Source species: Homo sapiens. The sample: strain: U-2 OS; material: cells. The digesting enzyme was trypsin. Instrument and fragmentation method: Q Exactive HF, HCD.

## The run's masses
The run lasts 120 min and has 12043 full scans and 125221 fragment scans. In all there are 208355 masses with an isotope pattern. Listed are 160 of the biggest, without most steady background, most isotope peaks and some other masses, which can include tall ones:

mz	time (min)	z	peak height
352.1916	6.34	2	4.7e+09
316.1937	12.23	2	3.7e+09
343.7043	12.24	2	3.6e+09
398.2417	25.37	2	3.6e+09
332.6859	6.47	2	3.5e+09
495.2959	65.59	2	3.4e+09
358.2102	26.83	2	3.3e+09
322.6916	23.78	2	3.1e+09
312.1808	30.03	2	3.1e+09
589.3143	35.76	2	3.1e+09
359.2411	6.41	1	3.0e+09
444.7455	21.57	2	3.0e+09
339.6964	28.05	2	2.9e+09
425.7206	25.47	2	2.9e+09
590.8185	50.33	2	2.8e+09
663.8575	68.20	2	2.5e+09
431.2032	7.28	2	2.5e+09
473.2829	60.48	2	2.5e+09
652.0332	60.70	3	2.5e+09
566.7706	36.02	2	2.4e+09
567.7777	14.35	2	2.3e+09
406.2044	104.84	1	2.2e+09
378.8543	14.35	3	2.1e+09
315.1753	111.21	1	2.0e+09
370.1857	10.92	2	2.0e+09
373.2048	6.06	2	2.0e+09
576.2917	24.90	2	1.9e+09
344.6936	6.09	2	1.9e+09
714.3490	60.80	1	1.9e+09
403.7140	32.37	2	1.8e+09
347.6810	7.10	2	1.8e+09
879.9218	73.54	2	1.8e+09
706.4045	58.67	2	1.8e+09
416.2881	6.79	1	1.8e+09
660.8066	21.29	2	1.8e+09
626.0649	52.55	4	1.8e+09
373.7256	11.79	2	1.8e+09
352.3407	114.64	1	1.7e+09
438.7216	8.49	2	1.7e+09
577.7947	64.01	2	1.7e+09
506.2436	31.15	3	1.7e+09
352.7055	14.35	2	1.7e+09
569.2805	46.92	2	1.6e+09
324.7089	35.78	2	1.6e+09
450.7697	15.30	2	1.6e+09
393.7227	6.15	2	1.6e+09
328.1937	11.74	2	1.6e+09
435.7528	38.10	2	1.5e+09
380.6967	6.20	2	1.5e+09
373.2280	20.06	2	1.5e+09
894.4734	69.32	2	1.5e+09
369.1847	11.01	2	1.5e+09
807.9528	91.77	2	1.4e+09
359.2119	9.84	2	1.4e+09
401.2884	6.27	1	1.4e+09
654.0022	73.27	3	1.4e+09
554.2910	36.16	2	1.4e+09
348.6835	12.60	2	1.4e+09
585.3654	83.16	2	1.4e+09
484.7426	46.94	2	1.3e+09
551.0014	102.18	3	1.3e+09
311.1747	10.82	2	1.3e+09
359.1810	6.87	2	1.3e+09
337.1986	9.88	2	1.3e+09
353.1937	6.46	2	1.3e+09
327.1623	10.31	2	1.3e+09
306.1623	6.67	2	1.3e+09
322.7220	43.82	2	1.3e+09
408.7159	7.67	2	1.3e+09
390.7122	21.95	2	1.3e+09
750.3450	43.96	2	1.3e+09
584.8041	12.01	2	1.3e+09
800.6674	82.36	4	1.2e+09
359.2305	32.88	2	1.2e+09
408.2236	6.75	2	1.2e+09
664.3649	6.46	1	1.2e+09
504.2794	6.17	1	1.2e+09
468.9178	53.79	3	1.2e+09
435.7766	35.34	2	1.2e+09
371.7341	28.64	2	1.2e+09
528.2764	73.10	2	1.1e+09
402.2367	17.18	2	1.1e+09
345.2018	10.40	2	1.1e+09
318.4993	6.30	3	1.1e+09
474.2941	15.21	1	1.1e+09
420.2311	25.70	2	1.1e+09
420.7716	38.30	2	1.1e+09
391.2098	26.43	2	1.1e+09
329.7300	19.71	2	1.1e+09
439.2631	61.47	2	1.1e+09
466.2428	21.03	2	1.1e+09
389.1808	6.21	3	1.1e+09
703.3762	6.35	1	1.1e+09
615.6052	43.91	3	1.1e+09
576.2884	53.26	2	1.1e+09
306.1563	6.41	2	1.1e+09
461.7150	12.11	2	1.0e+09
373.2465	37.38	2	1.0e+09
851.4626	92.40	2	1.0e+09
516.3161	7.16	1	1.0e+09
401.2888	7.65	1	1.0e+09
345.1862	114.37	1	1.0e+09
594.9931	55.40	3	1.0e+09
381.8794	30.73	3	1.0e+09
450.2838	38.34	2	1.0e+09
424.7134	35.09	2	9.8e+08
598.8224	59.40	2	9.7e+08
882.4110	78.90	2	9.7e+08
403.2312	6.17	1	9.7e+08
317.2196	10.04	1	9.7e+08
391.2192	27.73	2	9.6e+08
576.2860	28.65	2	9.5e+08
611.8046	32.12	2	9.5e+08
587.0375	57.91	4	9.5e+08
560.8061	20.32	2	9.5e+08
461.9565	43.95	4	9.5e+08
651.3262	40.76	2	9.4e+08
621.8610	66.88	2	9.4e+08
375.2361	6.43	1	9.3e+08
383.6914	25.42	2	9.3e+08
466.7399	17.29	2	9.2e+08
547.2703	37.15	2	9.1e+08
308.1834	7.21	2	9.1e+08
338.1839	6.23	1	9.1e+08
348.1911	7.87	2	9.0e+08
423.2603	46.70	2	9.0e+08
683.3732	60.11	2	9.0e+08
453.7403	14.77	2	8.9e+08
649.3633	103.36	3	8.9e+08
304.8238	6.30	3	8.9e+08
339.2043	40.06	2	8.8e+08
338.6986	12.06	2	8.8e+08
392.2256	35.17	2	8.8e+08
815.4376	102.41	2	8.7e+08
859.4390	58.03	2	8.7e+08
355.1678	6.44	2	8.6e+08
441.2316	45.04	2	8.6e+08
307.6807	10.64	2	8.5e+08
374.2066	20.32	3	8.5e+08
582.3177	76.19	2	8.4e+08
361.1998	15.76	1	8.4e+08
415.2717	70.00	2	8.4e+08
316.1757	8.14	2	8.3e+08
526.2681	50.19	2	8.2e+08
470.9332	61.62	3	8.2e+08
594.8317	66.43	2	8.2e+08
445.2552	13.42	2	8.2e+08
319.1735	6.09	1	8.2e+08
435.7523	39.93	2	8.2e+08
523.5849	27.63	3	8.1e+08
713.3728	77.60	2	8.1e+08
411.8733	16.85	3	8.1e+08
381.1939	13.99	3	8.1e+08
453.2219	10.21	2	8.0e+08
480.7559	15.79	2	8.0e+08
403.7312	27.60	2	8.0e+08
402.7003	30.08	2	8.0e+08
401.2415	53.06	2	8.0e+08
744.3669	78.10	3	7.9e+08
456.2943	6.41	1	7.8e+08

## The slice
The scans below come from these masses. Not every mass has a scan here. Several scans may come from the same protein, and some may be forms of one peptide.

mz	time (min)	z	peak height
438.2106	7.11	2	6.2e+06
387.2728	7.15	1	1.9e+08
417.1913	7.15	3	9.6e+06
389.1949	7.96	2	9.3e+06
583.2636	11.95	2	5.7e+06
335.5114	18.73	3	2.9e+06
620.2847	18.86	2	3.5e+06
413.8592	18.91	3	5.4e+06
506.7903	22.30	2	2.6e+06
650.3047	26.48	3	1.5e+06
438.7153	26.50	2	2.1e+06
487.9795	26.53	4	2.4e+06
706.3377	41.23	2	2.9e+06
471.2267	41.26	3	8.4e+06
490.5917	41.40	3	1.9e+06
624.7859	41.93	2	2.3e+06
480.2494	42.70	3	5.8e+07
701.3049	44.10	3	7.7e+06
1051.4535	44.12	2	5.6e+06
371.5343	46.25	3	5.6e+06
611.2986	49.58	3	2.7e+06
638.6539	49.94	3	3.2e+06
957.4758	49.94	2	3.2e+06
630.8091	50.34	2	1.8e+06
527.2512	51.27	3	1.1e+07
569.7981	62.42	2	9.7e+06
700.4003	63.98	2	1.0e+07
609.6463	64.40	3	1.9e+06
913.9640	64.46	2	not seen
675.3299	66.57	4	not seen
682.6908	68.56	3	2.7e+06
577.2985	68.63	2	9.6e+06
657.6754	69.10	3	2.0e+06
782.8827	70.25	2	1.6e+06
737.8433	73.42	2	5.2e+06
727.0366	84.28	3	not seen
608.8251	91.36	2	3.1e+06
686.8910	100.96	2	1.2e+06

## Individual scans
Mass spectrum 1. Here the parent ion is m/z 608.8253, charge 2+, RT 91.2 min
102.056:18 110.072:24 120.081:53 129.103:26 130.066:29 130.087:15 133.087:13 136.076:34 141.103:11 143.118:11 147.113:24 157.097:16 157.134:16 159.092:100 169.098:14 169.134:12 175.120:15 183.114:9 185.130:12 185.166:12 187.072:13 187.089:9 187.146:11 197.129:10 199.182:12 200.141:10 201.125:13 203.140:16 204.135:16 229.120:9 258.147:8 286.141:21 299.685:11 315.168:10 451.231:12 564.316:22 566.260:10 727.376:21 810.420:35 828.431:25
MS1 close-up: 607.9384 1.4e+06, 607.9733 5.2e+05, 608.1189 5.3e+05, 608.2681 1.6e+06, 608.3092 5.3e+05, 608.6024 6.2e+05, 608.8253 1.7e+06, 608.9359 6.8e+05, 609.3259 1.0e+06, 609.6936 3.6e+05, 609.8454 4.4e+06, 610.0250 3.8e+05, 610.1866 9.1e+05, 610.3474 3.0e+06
Leading candidate: HEALLYTWLA (prob. 0.99)
Fragment matches:
imm E: 102.06
imm H: 110.07
imm Y: 136.08
imm W: 159.09
y2-H2O+: 185.13
y2+: 203.14
b4+: 451.23
b5+: 564.32
b6+: 727.38
b7-H2O+: 810.42
b7+: 828.43

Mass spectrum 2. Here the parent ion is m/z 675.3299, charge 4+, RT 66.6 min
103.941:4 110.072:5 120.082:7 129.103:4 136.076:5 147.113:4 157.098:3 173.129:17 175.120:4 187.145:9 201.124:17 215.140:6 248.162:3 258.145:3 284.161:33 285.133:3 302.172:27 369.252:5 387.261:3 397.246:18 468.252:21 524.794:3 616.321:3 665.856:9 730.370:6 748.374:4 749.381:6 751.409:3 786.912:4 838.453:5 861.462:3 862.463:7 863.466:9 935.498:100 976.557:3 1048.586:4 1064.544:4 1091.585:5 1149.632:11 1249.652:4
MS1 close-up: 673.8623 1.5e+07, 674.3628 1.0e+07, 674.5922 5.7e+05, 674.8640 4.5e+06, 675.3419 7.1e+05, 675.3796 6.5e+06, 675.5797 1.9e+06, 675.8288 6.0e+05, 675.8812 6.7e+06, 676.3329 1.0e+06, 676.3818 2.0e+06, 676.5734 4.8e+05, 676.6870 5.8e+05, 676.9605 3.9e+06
Leading candidate: TANSHLSNLVLHGDIPQDFEM(+15.99)ESK (prob. 0.60)
Fragment matches:
imm H: 110.07
imm F: 120.08
y1-H2O+: 129.10
y1+: 147.11
b14++: 730.37
b15++: 786.91

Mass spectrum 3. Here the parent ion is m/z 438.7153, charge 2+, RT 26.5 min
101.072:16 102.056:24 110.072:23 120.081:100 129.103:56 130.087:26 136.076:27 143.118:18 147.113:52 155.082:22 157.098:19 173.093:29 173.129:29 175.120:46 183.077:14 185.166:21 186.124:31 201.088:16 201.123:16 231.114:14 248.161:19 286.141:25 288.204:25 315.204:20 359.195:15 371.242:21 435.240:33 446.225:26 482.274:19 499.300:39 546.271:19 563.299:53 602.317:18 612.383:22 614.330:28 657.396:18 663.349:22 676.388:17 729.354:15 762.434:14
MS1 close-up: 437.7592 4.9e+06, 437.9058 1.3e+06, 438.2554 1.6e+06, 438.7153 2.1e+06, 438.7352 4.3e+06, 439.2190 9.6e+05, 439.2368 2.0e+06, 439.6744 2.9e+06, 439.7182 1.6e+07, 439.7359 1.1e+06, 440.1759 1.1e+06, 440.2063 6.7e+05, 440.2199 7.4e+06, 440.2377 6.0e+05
Leading candidate: FDGVEGPR (prob. 0.90)
Fragment matches:
imm E: 102.06
imm F: 120.08
y1+: 175.12
y6+: 614.33
y7+: 729.35

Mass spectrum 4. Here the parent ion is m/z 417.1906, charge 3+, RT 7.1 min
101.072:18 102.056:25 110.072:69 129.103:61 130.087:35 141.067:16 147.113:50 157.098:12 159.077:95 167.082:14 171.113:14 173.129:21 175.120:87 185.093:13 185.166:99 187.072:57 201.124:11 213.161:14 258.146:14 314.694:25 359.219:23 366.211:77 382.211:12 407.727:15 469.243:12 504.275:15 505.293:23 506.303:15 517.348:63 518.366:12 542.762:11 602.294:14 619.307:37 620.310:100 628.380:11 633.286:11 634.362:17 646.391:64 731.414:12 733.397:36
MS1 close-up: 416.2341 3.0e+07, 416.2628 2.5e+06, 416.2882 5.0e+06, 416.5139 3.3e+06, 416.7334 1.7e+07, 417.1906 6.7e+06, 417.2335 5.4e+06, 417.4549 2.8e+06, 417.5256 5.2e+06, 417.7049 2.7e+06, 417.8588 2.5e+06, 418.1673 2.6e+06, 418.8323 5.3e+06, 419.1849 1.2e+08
Leading candidate: TM(+15.99)AQHEELM(+15.99)K (prob. 0.60)
Fragment matches:
imm Q: 101.07
imm E: 102.06
imm H: 110.07
y1-H2O+: 129.10
y1-NH3+: 130.09
y1+: 147.11
b2-CH4SO+: 185.09

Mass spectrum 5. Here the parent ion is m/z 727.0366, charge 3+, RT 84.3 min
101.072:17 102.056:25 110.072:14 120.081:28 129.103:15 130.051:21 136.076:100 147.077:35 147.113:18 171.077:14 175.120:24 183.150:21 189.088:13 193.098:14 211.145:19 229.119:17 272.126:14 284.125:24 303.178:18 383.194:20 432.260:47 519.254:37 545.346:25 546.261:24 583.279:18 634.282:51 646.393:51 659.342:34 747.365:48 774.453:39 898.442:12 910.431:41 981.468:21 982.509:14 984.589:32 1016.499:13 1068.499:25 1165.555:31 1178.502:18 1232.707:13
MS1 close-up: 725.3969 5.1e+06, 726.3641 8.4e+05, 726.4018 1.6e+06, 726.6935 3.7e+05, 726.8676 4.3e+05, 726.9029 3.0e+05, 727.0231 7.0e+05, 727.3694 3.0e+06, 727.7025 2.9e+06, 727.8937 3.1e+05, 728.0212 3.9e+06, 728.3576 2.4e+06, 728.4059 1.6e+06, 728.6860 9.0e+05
Leading candidate: no confident match

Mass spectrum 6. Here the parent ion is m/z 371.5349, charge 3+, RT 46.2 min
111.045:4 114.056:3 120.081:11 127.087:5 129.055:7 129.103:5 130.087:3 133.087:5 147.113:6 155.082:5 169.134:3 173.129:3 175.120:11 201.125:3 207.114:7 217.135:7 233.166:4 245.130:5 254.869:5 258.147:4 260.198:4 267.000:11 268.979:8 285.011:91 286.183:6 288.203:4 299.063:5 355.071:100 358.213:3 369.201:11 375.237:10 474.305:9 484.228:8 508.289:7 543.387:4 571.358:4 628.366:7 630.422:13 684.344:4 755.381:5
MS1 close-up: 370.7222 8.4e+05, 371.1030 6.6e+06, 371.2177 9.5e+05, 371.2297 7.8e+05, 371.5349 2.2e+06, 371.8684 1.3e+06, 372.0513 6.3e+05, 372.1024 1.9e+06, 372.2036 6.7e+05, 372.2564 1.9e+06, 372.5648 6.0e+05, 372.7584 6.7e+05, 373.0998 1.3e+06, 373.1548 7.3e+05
Leading candidate: PFLASLDGHR (prob. 0.85)
Fragment matches:
imm F: 120.08
y1+: 175.12
a2+: 217.14
b2+: 245.13
b3+: 358.21
y3+: 369.20
y4+: 484.23
y6+: 684.34
y7+: 755.38

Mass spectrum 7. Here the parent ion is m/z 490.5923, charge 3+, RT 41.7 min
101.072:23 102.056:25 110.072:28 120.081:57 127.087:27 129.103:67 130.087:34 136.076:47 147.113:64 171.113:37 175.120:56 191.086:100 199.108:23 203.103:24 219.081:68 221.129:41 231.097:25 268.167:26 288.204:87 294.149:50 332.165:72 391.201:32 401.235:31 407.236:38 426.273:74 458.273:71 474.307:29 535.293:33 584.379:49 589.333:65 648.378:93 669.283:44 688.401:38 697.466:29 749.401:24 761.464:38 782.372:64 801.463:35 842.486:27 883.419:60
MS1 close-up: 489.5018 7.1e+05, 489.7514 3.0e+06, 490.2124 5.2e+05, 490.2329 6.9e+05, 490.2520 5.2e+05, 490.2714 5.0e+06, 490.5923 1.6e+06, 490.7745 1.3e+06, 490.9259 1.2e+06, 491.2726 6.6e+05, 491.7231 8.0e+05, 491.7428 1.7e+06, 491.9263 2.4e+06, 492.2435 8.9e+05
Leading candidate: QHQM(+15.99)QLVDSIVR (prob. 0.90)
Fragment matches:
a1+: 101.07
imm H: 110.07
y1+: 175.12
y4+: 474.31
y5+: 589.33
b5+: 669.28
y6+: 688.40
b6+: 782.37
Likely also present: M(+15.99)AILQIM(+15.99)K/2 at m/z 490.27, with y1+ 147.11, b2+ 219.08, y2+ 294.15, b3+ 332.17, y3+ 407.24, y4+ 535.29, y5+ 648.38, y6+ 761.46

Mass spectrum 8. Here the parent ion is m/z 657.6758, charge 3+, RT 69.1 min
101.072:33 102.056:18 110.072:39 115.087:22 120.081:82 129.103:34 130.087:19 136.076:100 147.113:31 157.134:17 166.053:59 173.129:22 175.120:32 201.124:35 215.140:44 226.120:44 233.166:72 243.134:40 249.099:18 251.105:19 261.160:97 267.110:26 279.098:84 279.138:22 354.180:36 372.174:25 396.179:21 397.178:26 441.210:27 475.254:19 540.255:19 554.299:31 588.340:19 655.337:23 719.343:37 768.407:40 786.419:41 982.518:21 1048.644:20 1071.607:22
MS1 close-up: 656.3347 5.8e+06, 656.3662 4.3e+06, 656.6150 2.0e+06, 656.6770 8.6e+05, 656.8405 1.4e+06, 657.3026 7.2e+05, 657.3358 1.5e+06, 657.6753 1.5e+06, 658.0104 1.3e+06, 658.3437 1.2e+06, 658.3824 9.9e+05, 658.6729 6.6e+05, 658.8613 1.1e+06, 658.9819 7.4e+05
Leading candidate: FSHLTSLPQQLPSQQLM(+15.99) (prob. 0.90)
Fragment matches:
imm Q: 101.07
y1-CH4SO+: 102.06
imm H: 110.07
imm F: 120.08
y1+: 166.05
y2-CH4SO+: 215.14
b4++: 243.13
y2+: 279.14
internal-PQQ: 354.18
b3+: 372.17
internal-PSQQ: 441.21
internal-PSQQL: 554.30
y6+: 719.34
b7-H2O+: 768.41
b7+: 786.42

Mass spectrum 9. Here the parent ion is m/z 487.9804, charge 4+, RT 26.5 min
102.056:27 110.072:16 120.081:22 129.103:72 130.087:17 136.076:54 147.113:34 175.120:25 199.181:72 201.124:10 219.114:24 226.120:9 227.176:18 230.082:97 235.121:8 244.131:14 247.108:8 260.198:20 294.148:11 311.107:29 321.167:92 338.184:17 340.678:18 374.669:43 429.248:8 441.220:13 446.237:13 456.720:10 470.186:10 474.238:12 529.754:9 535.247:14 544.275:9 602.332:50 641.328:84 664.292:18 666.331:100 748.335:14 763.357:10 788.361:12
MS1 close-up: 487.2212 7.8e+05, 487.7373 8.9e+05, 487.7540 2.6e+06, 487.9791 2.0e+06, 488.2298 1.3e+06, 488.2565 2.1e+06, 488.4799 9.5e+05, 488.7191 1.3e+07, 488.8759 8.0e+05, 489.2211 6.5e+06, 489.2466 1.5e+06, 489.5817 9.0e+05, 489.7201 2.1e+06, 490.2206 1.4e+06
Leading candidate: EDLKEEEEGKEEDEIK (prob. 0.60)
Fragment matches:
a1+: 102.06
y1-H2O+: 129.10
y1-NH3+: 130.09
y1+: 147.11
b4-NH3++: 235.12
y2+: 260.20
y8++: 474.24
y9-H2O++: 529.75

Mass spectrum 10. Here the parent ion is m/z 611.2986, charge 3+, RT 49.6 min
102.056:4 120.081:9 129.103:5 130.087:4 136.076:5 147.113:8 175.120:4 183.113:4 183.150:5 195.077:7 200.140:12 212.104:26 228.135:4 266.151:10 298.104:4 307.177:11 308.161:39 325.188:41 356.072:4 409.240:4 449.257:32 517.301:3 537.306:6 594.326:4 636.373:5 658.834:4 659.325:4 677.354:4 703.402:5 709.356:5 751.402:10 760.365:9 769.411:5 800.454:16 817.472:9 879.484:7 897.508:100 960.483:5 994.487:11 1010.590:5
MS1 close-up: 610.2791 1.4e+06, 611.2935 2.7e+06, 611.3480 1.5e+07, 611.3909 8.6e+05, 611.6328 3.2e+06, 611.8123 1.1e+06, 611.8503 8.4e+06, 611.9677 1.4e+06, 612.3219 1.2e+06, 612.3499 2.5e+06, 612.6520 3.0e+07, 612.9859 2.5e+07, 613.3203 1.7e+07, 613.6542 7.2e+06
Leading candidate: EGEVTTM(+15.99)NHEDLSLLK (prob. 0.90)
Fragment matches:
a1+: 102.06
y1-H2O+: 129.10
y1-NH3+: 130.09
y1+: 147.11
b3-H2O+: 298.10
y7++: 409.24
y11++: 658.83
y12-CH4SO++: 677.35
y12++: 709.36
y7+: 817.47
Likely also present: NPLPPSVGVVDK/2 at m/z 611.35, with b2+ 212.10, b3+ 325.19, y5+ 517.30, y7+ 703.40, y8+ 800.45, y9+ 897.51, y10+ 1010.59

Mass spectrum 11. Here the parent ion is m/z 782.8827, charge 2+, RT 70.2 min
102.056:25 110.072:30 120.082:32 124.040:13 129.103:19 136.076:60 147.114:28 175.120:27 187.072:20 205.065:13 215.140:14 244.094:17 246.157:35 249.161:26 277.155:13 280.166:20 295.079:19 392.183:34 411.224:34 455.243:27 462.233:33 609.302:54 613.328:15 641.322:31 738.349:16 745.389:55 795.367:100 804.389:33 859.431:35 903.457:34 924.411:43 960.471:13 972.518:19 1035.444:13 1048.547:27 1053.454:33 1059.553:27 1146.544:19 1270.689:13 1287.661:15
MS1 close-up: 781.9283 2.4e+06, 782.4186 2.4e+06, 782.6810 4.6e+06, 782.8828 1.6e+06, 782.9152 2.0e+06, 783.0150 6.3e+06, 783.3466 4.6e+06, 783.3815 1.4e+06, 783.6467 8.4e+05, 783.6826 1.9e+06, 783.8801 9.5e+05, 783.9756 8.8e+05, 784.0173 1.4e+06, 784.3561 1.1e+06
Leading candidate: M(+15.99)M(+15.99)ETFQQLITYK (prob. 0.90)
Fragment matches:
imm E: 102.06
imm F: 120.08
y1-H2O+: 129.10
imm Y: 136.08
y1+: 147.11
b2+: 295.08
y3+: 411.22
y10+: 1270.69
Likely also present: AFVHWYVGEGM(+15.99)EEGEFSEAR/3 at m/z 782.68, with y1+ 175.12, y2+ 246.16, b4+ 455.24, y4+ 462.23, y5+ 609.30, b5+ 641.32, y7+ 795.37, b7+ 903.46, y8+ 924.41, b8+ 960.47, y9+ 1053.45, b10+ 1146.54

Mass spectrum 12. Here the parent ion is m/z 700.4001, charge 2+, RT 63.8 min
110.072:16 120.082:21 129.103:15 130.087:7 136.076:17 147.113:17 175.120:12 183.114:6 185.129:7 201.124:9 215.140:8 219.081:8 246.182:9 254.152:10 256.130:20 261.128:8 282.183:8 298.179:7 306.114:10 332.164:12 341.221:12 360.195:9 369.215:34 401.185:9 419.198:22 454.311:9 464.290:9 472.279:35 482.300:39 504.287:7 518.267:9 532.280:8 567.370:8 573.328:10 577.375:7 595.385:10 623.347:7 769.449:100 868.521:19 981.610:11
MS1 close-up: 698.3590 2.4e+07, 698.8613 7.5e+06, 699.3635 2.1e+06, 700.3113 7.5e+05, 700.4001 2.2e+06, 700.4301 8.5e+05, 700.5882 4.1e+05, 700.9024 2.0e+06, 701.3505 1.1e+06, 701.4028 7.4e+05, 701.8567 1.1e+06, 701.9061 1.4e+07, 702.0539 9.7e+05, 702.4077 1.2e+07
Leading candidate: LSAM(+15.99)LVPVTPEVK (prob. 0.99)
Fragment matches:
y1-H2O+: 129.10
y1-NH3+: 130.09
y1+: 147.11
b2-H2O+: 183.11
b2+: 201.12
internal-AM(+15.99): 219.08
y2+: 246.18
b3-H2O+: 254.15
internal-M(+15.99)L: 261.13
internal-PVT: 298.18
internal-SAM(+15.99): 306.11
internal-AM(+15.99)L: 332.16
internal-M(+15.99)LV: 360.20
b4-H2O+: 401.19
b4+: 419.20
y4+: 472.28
y9-H2O++: 482.30
a5+: 504.29
b5+: 532.28
y5+: 573.33
internal-PVTPEV: 623.35
y7+: 769.45
y8+: 868.52
y9+: 981.61

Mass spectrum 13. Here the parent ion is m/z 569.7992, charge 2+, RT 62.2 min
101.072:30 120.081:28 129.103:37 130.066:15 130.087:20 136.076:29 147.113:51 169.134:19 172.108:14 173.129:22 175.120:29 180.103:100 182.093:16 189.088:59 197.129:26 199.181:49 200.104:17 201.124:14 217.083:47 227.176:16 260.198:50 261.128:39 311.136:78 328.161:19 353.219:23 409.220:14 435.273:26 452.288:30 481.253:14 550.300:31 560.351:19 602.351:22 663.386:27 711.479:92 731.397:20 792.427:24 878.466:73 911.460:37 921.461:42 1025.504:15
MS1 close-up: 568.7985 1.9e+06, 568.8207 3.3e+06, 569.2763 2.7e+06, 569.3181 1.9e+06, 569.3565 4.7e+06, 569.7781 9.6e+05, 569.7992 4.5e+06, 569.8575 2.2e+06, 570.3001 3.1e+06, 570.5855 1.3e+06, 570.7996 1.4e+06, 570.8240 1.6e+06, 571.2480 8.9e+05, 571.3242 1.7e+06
Leading candidate: IM(+15.99)FEVQDLK (prob. 0.99)
Fragment matches:
imm Q: 101.07
imm F: 120.08
y1-H2O+: 129.10
y1-NH3+: 130.09
y1+: 147.11
b2-CH4SO+: 197.13
y2+: 260.20
b2+: 261.13
y5+: 602.35
y6+: 731.40
y7+: 878.47
y8+: 1025.50
Likely also present: SEEEIDFLR/2 at m/z 569.28, with y1+ 175.12, b2+ 217.08, y3+ 435.27, y4+ 550.30, y5+ 663.39, y6+ 792.43

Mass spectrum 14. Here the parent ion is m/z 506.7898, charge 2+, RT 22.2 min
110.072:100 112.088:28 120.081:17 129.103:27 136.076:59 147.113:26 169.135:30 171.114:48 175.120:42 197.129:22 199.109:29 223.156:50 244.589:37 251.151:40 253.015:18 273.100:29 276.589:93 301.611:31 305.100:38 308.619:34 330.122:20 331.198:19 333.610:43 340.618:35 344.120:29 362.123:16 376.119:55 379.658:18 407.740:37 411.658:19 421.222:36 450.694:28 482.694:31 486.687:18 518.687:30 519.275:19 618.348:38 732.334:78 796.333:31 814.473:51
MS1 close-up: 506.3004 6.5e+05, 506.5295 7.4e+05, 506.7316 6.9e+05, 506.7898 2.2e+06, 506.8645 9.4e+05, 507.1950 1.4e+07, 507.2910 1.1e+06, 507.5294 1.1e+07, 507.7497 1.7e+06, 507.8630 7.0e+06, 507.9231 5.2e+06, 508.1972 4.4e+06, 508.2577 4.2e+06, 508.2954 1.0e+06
Leading candidate: PTPVVSTPSK (prob. 0.99)
Fragment matches:
y1-H2O+: 129.10
y1+: 147.11
a2+: 171.11
b2+: 199.11
y3+: 331.20
y8++: 407.74
y5+: 519.28
y6+: 618.35
y8+: 814.47

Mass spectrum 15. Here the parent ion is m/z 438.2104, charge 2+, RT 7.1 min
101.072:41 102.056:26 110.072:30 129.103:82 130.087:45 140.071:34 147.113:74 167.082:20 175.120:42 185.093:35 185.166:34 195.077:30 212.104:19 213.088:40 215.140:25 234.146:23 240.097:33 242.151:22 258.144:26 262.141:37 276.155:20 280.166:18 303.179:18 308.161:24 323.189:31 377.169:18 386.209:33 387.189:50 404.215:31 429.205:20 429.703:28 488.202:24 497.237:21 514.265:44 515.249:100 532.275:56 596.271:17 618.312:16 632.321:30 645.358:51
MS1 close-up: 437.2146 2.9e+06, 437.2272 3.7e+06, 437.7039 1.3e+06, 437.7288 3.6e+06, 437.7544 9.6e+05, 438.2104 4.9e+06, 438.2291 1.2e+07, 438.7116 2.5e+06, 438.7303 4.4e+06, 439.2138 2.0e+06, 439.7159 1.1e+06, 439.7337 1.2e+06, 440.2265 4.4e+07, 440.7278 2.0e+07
Leading candidate: QELQDDK (prob. 0.98)
Fragment matches:
a1+: 101.07
imm E: 102.06
y1-H2O+: 129.10
y1-NH3+: 130.09
y1+: 147.11
b2-H2O+: 240.10
y2+: 262.14
y3+: 377.17
p-H2O++: 429.21
p-NH3++: 429.70
y4-NH3+: 488.20
b5-H2O+: 596.27
y5+: 618.31

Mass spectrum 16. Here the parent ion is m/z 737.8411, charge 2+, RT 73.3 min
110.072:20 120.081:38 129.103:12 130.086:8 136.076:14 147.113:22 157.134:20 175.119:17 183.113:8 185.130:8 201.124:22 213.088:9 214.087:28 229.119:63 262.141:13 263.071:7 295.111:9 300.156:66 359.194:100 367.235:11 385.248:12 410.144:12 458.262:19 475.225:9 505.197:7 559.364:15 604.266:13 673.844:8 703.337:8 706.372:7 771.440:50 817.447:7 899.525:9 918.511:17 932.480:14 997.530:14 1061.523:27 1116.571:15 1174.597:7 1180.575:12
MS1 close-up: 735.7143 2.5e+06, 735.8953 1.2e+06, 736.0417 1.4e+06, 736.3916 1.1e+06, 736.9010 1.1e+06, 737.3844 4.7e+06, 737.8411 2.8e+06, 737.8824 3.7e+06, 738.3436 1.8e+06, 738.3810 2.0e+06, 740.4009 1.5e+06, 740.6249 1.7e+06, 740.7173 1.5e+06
Leading candidate: FM(+15.99)DM(+15.99)FPDASLIR (prob. 0.99)
Fragment matches:
imm F: 120.08
y1+: 175.12
b2+: 295.11
internal-ASLI: 385.25
b3+: 410.14
y5+: 559.36
y7+: 771.44
y8+: 918.51
y10-CH4SO+: 1116.57
y10+: 1180.58
Likely also present: LDAIEDLM(+15.99)VVPDK/2 at m/z 737.38, with y1+ 147.11, b2+ 229.12, y2+ 262.14, b3+ 300.16, y3+ 359.19, y4+ 458.26, y8+ 932.48, y9+ 1061.52

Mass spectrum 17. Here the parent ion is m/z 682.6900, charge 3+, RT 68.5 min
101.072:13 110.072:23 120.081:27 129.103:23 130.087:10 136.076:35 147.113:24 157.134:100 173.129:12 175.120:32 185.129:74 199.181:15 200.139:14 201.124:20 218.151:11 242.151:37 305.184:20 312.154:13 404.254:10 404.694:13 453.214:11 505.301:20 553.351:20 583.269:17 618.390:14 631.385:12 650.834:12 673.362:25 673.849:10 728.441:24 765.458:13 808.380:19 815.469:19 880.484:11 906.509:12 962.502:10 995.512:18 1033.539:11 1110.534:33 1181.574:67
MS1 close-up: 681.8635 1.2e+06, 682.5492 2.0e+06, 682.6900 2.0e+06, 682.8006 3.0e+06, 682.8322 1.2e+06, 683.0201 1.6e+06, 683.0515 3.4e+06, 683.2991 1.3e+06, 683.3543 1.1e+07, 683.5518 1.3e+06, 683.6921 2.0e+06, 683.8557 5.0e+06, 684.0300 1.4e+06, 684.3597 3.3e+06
Leading candidate: GAILSEEELAAM(+15.99)SPTAAAVAK (prob. 0.90)
Fragment matches:
a2+: 101.07
y1-H2O+: 129.10
y1-NH3+: 130.09
y1+: 147.11
y2-H2O+: 200.14
y2-NH3+: 201.12
y2+: 218.15
b3+: 242.15
y7+: 631.39
y9+: 815.47
y10+: 962.50
b10-H2O+: 995.51
y11+: 1033.54
Likely also present: ALADDDFLTVTGK/2 at m/z 683.35, with b2+ 185.13, y3+ 305.18, y4+ 404.25, y5+ 505.30, y7+ 765.46, y8+ 880.48, y10+ 1110.53, y11+ 1181.57

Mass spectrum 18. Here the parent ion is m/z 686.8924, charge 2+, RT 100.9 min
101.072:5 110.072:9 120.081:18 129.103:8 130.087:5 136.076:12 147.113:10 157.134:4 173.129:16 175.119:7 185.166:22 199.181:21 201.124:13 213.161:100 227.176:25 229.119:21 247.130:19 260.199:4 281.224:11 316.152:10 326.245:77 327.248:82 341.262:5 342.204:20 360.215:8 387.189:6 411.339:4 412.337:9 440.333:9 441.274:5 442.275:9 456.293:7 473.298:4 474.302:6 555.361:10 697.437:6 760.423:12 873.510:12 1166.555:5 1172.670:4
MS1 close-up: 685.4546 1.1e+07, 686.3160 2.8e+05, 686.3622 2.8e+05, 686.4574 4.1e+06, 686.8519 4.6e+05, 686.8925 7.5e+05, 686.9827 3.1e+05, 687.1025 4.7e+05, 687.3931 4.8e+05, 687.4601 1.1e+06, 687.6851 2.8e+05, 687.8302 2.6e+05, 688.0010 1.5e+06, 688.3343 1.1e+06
Leading candidate: SLDALLSQVADLK (prob. 0.90)
Fragment matches:
imm Q: 101.07
y1-H2O+: 129.10
y1-NH3+: 130.09
y1+: 147.11
a2+: 173.13
b2+: 201.12
y2+: 260.20
b3+: 316.15
b4+: 387.19
y7+: 760.42
y8+: 873.51

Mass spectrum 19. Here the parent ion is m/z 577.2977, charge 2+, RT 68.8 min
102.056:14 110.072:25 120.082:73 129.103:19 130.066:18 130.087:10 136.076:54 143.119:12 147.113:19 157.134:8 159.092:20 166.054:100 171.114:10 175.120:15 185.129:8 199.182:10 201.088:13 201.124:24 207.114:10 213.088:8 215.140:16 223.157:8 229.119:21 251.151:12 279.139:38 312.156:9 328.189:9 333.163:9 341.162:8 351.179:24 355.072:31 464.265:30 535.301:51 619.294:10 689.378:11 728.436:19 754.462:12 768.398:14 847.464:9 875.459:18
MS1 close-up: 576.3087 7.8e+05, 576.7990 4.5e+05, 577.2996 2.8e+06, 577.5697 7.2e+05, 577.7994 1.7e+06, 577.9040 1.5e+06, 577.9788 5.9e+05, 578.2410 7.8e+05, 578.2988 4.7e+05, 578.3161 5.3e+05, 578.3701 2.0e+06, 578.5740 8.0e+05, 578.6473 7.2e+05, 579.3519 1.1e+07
Leading candidate: NVHLAPGWLM(+15.99) (prob. 0.99)
Fragment matches:
y1-CH4SO+: 102.06
imm H: 110.07
internal-LA-CO: 157.13
imm W: 159.09
y1+: 166.05
internal-LA: 185.13
y2-CH4SO+: 215.14
internal-HL-CO: 223.16
internal-HL: 251.15
y2+: 279.14
internal-PGW: 341.16
b3+: 351.18
b4+: 464.27
b5+: 535.30
y5+: 619.29
b7+: 689.38
a8+: 847.46
b8+: 875.46

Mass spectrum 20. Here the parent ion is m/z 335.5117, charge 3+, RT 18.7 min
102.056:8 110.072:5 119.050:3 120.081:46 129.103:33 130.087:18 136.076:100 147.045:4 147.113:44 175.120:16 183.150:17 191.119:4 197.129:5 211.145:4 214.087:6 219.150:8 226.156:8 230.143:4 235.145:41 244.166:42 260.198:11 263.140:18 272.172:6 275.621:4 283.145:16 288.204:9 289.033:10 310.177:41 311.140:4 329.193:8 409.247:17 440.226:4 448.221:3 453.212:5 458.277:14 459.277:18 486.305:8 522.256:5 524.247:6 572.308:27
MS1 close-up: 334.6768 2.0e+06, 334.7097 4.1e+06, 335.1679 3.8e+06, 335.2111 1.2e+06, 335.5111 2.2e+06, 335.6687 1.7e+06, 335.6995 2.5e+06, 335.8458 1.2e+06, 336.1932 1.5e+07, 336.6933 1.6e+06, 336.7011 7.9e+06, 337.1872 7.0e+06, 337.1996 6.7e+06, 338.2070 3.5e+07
Leading candidate: unknown

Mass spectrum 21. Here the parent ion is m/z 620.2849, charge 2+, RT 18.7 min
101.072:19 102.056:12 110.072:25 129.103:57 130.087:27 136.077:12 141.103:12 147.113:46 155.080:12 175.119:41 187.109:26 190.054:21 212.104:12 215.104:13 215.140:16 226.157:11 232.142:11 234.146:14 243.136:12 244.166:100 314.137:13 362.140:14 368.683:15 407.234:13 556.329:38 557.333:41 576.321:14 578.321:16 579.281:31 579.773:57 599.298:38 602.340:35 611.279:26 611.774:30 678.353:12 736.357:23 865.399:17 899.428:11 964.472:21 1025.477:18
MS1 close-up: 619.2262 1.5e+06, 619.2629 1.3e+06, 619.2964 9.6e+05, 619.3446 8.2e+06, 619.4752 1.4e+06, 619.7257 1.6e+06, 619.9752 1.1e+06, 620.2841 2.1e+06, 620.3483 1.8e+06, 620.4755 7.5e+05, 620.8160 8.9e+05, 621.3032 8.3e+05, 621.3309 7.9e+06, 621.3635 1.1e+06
Leading candidate: QM(+15.99)VEHGGFYR (prob. 0.99)
Fragment matches:
a1+: 101.07
imm E: 102.06
imm H: 110.07
imm Y: 136.08
y1+: 175.12
b2-CH4SO+: 212.10
y6++: 368.68
y5+: 599.30
p-H2O++: 611.28
p-NH3++: 611.77
y6+: 736.36
y7+: 865.40
y8+: 964.47

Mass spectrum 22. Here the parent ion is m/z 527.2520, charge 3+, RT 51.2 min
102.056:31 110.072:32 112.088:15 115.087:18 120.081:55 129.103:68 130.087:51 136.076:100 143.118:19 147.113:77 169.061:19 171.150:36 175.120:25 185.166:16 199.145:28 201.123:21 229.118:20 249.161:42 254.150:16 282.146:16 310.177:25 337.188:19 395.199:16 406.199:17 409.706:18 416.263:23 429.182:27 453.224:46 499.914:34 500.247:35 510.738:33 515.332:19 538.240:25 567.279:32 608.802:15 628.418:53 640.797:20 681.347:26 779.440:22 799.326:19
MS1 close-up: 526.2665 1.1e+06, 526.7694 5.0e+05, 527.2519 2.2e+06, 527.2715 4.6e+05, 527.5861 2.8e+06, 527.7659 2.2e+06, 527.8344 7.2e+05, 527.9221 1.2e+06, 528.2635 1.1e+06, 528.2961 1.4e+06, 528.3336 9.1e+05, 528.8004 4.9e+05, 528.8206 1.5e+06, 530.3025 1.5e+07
Leading candidate: EGLM(+15.99)LDSHEELYK (prob. 0.99)
Fragment matches:
a1+: 102.06
imm H: 110.07
y1-H2O+: 129.10
y1-NH3+: 130.09
imm Y: 136.08
y1+: 147.11
b2-H2O+: 169.06
internal-LD-CO: 201.12
internal-LD: 229.12
b3-H2O+: 282.15
y2+: 310.18
internal-ELY: 406.20
y6++: 409.71
b4-H2O+: 429.18
y7++: 453.22
y8++: 510.74
y9++: 567.28
y10-CH4SO++: 608.80
y10++: 640.80
y5+: 681.35

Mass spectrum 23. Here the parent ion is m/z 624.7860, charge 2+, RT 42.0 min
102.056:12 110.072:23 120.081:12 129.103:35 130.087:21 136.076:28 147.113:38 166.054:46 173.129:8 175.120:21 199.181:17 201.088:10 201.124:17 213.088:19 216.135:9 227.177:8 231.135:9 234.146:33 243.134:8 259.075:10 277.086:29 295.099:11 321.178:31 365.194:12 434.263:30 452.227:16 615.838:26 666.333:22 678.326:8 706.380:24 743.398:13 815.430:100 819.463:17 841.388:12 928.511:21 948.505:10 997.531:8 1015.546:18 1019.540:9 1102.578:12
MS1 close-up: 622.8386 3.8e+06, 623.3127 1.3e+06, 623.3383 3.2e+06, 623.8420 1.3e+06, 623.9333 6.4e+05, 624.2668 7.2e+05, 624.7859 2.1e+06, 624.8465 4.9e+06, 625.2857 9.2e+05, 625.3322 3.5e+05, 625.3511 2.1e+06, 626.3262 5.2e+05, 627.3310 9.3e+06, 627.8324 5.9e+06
Leading candidate: NLHSPEYLEM(+15.99) (prob. 0.99)
Fragment matches:
imm E: 102.06
imm H: 110.07
imm Y: 136.08
y1+: 166.05
y2-H2O+: 277.09
y2+: 295.10
b3+: 365.19
b4+: 452.23
b6+: 678.33
b7+: 841.39

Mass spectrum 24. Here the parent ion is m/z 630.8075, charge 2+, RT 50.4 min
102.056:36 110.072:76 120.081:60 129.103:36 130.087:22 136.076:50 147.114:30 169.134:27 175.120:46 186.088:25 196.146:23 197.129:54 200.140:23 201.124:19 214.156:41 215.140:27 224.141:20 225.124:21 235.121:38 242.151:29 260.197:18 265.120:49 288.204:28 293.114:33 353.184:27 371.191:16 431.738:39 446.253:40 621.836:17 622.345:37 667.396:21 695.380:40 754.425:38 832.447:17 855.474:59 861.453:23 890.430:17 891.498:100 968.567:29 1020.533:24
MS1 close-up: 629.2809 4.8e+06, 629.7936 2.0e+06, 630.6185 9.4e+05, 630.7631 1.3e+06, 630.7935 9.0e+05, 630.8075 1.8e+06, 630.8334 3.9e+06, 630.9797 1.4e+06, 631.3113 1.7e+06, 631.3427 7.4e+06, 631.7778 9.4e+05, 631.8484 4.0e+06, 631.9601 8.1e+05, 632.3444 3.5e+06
Leading candidate: not identified

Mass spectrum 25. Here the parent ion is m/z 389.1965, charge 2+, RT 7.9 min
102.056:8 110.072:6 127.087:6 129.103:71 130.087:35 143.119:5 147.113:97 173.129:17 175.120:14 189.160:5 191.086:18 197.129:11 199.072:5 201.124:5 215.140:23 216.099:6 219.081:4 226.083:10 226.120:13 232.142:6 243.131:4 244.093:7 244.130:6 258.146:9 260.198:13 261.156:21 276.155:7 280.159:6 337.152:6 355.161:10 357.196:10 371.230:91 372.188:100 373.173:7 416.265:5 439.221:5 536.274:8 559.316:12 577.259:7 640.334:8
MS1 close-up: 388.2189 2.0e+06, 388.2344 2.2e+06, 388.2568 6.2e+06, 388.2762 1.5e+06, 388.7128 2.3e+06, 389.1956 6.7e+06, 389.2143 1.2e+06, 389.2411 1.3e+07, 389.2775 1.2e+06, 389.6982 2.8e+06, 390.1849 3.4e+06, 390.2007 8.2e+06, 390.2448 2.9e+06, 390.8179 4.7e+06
Leading candidate: M(+15.99)APSVEK (prob. 0.90)
Fragment matches:
imm E: 102.06
y1-H2O+: 129.10
y1-NH3+: 130.09
y1+: 147.11
a2+: 191.09
b2+: 219.08
y2-H2O+: 258.15
y2+: 276.16
y5++: 280.16
p-CH4SO++: 357.20
y5+: 559.32

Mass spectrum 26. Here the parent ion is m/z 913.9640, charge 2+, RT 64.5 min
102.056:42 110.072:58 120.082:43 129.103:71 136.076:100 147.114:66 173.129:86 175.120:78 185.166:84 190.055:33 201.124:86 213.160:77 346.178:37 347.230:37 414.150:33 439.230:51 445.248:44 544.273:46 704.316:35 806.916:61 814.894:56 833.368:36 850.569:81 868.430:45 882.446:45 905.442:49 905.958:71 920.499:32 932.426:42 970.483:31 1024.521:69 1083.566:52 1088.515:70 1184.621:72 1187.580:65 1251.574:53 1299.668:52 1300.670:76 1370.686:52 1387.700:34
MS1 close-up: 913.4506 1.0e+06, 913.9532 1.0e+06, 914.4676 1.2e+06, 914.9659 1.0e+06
Leading candidate: VLYSLYGVVEHSGTM(+15.99)R (prob. 0.40)
Fragment matches:
imm E: 102.06
imm H: 110.07
imm Y: 136.08
y1+: 175.12
a2+: 185.17
b2+: 213.16
b4-H2O+: 445.25
y6+: 704.32
y8-CH4SO+: 868.43
p-NH3++: 905.44
y8+: 932.43
y10-CH4SO+: 1024.52
y10+: 1088.52
y11-CH4SO+: 1187.58
y11+: 1251.57
y12-CH4SO+: 1300.67
y13-CH4SO+: 1387.70

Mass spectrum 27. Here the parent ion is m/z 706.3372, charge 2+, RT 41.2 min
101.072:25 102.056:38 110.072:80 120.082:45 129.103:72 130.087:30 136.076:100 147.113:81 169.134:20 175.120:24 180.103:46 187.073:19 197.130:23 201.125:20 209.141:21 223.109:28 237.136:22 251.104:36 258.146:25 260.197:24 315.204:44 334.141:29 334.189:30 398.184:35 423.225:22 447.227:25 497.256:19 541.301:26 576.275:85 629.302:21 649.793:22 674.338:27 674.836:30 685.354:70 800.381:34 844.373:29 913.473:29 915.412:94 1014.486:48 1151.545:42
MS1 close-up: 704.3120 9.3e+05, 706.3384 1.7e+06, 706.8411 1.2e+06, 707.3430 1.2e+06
Leading candidate: LM(+15.99)HVAYEEFEK (prob. 0.99)
Fragment matches:
imm E: 102.06
imm H: 110.07
imm F: 120.08
y1-H2O+: 129.10
y1-NH3+: 130.09
imm Y: 136.08
y1+: 147.11
b2-CH4SO+: 197.13
internal-HV-CO: 209.14
internal-HV: 237.14
y2-H2O+: 258.15
b3-CH4SO+: 334.19
b3+: 398.18
y3+: 423.23
b4+: 497.26
y9++: 576.28
y10++: 649.79
p-CH4SO++: 674.34
p-CH4SO++ M+1: 674.84
y6+: 844.37
y7+: 915.41
y8+: 1014.49
y9+: 1151.55

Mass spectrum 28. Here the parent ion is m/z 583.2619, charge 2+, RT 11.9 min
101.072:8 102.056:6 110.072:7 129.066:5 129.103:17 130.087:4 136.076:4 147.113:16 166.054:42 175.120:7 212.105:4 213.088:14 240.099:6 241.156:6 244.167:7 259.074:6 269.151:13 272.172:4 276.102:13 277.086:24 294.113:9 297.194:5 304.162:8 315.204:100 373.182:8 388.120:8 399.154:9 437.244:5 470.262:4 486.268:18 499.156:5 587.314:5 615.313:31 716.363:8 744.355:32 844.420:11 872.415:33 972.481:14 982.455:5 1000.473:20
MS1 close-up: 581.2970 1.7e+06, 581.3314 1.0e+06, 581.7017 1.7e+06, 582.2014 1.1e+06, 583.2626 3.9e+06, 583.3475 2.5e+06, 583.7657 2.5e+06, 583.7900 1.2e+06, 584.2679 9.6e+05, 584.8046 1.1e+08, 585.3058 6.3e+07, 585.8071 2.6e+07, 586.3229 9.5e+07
Leading candidate: RSELEEQQM(+15.99) (prob. 0.99)
Fragment matches:
imm Q: 101.07
imm E: 102.06
y1+: 166.05
y2-H2O+: 276.10
y2-NH3+: 277.09
y2+: 294.11
b3+: 373.18
b4+: 486.27
a5+: 587.31
b5+: 615.31
a6+: 716.36
b6+: 744.36
a7+: 844.42
b7+: 872.42
a8+: 972.48
b8-H2O+: 982.46
b8+: 1000.47

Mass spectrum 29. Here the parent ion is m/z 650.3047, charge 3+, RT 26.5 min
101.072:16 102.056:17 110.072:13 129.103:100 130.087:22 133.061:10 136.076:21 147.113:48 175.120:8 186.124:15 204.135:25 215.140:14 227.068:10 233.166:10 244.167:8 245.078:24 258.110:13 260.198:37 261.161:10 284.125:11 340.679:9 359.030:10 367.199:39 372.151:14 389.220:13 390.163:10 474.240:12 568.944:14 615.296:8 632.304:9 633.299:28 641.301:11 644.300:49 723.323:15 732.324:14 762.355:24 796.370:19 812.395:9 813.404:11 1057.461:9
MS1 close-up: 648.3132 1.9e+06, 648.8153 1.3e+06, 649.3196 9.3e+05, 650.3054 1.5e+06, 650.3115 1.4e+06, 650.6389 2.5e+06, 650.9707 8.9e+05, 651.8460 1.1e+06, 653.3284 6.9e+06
Leading candidate: EDLKEEEEGKEEDEIK (prob. 0.99)
Fragment matches:
a1+: 102.06
y1-H2O+: 129.10
y1-NH3+: 130.09
y1+: 147.11
internal-GK: 186.12
b2-H2O+: 227.07
b2+: 245.08
y2+: 260.20
y8++: 474.24
y14+++: 568.94
b5+: 615.30
p-H2O+++: 644.30
b12++: 723.32
y12++: 732.32
y6+: 762.36
y13++: 796.37

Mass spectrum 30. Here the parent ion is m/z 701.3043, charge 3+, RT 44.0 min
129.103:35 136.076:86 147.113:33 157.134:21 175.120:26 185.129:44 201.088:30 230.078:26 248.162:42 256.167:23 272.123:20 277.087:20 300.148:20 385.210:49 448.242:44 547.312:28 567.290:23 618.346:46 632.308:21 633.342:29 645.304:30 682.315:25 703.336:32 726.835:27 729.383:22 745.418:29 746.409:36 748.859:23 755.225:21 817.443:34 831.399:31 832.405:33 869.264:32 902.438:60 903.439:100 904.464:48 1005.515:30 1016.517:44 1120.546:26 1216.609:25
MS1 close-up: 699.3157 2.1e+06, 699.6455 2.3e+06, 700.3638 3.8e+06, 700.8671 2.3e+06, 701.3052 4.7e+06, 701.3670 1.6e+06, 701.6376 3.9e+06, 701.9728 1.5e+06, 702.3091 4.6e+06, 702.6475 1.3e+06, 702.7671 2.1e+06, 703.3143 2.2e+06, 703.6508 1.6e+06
Leading candidate: SDM(+15.99)M(+15.99)EENIDTSAQAVAETK (prob. 0.99)
Fragment matches:
y1-H2O+: 129.10
y1+: 147.11
y2+: 248.16
y4+: 448.24
y5+: 547.31
y6+: 618.35
y7-NH3+: 729.38
y7+: 746.41
b6+: 755.23
y8+: 817.44
b7+: 869.26
y9+: 904.46
y10+: 1005.52
y11+: 1120.55
y12-NH3+: 1216.61
Likely also present: IAAEIAQAEEQAR/2 at m/z 700.37, with y1+ 175.12, b2+ 185.13, b3+ 256.17, b4+ 385.21, y6+ 703.34, y7+ 831.40, y8+ 902.44

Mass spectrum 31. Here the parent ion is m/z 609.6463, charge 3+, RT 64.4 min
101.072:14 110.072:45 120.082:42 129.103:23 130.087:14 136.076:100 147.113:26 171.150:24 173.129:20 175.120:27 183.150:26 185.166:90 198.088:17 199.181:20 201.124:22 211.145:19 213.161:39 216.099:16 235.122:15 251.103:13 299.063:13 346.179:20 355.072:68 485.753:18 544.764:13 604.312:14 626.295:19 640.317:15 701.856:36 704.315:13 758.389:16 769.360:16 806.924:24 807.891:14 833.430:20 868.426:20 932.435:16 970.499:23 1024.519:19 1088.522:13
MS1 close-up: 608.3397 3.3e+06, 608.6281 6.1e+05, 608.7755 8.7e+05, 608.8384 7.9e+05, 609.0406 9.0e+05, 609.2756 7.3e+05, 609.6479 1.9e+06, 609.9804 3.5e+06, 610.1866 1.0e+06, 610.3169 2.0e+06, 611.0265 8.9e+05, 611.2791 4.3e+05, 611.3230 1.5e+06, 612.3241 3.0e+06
Leading candidate: VLYSLYGVVEHSGTM(+15.99)R (prob. 0.90)
Fragment matches:
imm H: 110.07
imm Y: 136.08
y1+: 175.12
a2+: 185.17
b2+: 213.16
y10++: 544.76
y11++: 626.30
y6-CH4SO+: 640.32
y6+: 704.32
y7-CH4SO+: 769.36
y14++: 807.89
y8-CH4SO+: 868.43
y8+: 932.44
y10-CH4SO+: 1024.52
y10+: 1088.52

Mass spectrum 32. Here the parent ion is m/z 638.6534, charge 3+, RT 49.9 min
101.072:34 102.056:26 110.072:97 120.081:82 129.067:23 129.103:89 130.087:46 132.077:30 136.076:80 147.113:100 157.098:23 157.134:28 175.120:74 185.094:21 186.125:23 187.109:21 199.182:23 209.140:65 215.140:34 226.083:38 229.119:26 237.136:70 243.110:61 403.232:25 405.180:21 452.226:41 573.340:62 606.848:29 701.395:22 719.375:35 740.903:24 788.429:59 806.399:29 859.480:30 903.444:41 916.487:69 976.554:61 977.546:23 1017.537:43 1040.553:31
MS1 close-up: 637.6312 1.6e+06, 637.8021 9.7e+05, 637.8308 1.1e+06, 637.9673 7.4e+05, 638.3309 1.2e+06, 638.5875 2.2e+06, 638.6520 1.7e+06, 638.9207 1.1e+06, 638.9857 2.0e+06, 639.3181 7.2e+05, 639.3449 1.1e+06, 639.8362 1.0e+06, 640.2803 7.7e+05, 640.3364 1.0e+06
Leading candidate: NQSPVDQGATGASQGLLDR (prob. 0.90)
Fragment matches:
imm Q: 101.07
y1+: 175.12
b2-NH3+: 226.08
b2+: 243.11
y3+: 403.23
y5+: 573.34
y6+: 701.40
y7+: 788.43
y9+: 916.49
y10+: 1017.54

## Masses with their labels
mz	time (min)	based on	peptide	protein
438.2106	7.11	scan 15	QELQDDK	TPR
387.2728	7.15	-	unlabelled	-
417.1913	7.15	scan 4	TM(+15.99)AQHEELM(+15.99)K (uncertain)	TPR, if the peptide is right
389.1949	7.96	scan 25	M(+15.99)APSVEK	DYNC1H1
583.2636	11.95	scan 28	RSELEEQQM(+15.99)	DYNC1H1
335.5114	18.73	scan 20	unlabelled	-
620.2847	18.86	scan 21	QM(+15.99)VEHGGFYR	DYNC1H1
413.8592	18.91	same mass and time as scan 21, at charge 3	QM(+15.99)VEHGGFYR	DYNC1H1
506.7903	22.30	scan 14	PTPVVSTPSK	TPR
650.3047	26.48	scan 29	EDLKEEEEGKEEDEIK	HMGN5
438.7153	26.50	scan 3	FDGVEGPR	LARP1
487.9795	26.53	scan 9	EDLKEEEEGKEEDEIK (uncertain)	HMGN5, if the peptide is right
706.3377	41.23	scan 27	LM(+15.99)HVAYEEFEK	DYNC1H1
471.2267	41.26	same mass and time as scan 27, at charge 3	LM(+15.99)HVAYEEFEK	DYNC1H1
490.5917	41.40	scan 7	QHQM(+15.99)QLVDSIVR	TPR
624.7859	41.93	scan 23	NLHSPEYLEM(+15.99)	UBE3A
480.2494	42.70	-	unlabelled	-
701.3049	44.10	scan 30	SDM(+15.99)M(+15.99)EENIDTSAQAVAETK	HMGN5
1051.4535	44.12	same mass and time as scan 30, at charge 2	SDM(+15.99)M(+15.99)EENIDTSAQAVAETK	HMGN5
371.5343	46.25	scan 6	PFLASLDGHR	-
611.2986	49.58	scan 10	EGEVTTM(+15.99)NHEDLSLLK	SUPV3L1
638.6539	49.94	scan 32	NQSPVDQGATGASQGLLDR	SDC1
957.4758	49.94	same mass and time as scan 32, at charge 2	NQSPVDQGATGASQGLLDR	SDC1
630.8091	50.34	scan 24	unlabelled	-
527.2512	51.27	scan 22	EGLM(+15.99)LDSHEELYK	DYNC1H1
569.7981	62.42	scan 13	IM(+15.99)FEVQDLK	DYNC1H1
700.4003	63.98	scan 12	LSAM(+15.99)LVPVTPEVK	HMGN5
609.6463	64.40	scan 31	VLYSLYGVVEHSGTM(+15.99)R	USP16
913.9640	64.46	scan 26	VLYSLYGVVEHSGTM(+15.99)R (only a guess)	USP16, if the peptide is right
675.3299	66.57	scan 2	TANSHLSNLVLHGDIPQDFEM(+15.99)ESK (uncertain)	USP16, if the peptide is right
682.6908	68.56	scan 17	GAILSEEELAAM(+15.99)SPTAAAVAK	TPR
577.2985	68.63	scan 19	NVHLAPGWLM(+15.99)	DYNC1H1
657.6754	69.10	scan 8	FSHLTSLPQQLPSQQLM(+15.99)	LARP1
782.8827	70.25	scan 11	M(+15.99)M(+15.99)ETFQQLITYK	UBE3A
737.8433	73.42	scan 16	FM(+15.99)DM(+15.99)FPDASLIR	SUPV3L1
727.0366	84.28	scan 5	unlabelled	-
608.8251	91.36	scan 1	HEALLYTWLA	DYNC1H1
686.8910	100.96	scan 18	SLDALLSQVADLK	MED8

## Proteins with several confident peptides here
- Scans 1, 13, 19, 21, 22, 25, 27 and 28: 8 peptides of Cytoplasmic dynein 1 heavy chain 1 (DYNC1H1, Q14204). These scans cover residues 178-184, 401-411, 2341-2349, 2577-2586, 2685-2694, 3040-3052, 3191-3199 and 4098-4107 of its 4646 residues.
- Scans 3 and 8: 2 peptides of La-related protein 1 (LARP1, Q6PKG0). These scans cover residues 368-375 and 579-595 of its 1096 residues.
- Scans 7, 14, 15 and 17: 4 peptides of Nucleoprotein TPR (TPR, P12270). These scans cover residues 367-387, 598-609, 1016-1022 and 1671-1680 of its 2363 residues. Scan 4 may belong here too.
- Scans 10 and 16: 2 peptides of ATP-dependent RNA helicase SUPV3L1, mitochondrial (SUPV3L1, Q8IYB8). These scans cover residues 480-495 and 645-656 of its 786 residues.
- Scans 11 and 23: 2 peptides of Ubiquitin-protein ligase E3A (UBE3A, Q05086). These scans cover residues 295-304 and 339-350 of its 875 residues.
- Scans 12, 29 and 30: 3 peptides of High mobility group nucleosome-binding domain-containing protein 5 (HMGN5, P82970). These scans cover residues 23-35, 49-67 and 254-269 of its 282 residues. Scan 9 may belong here too.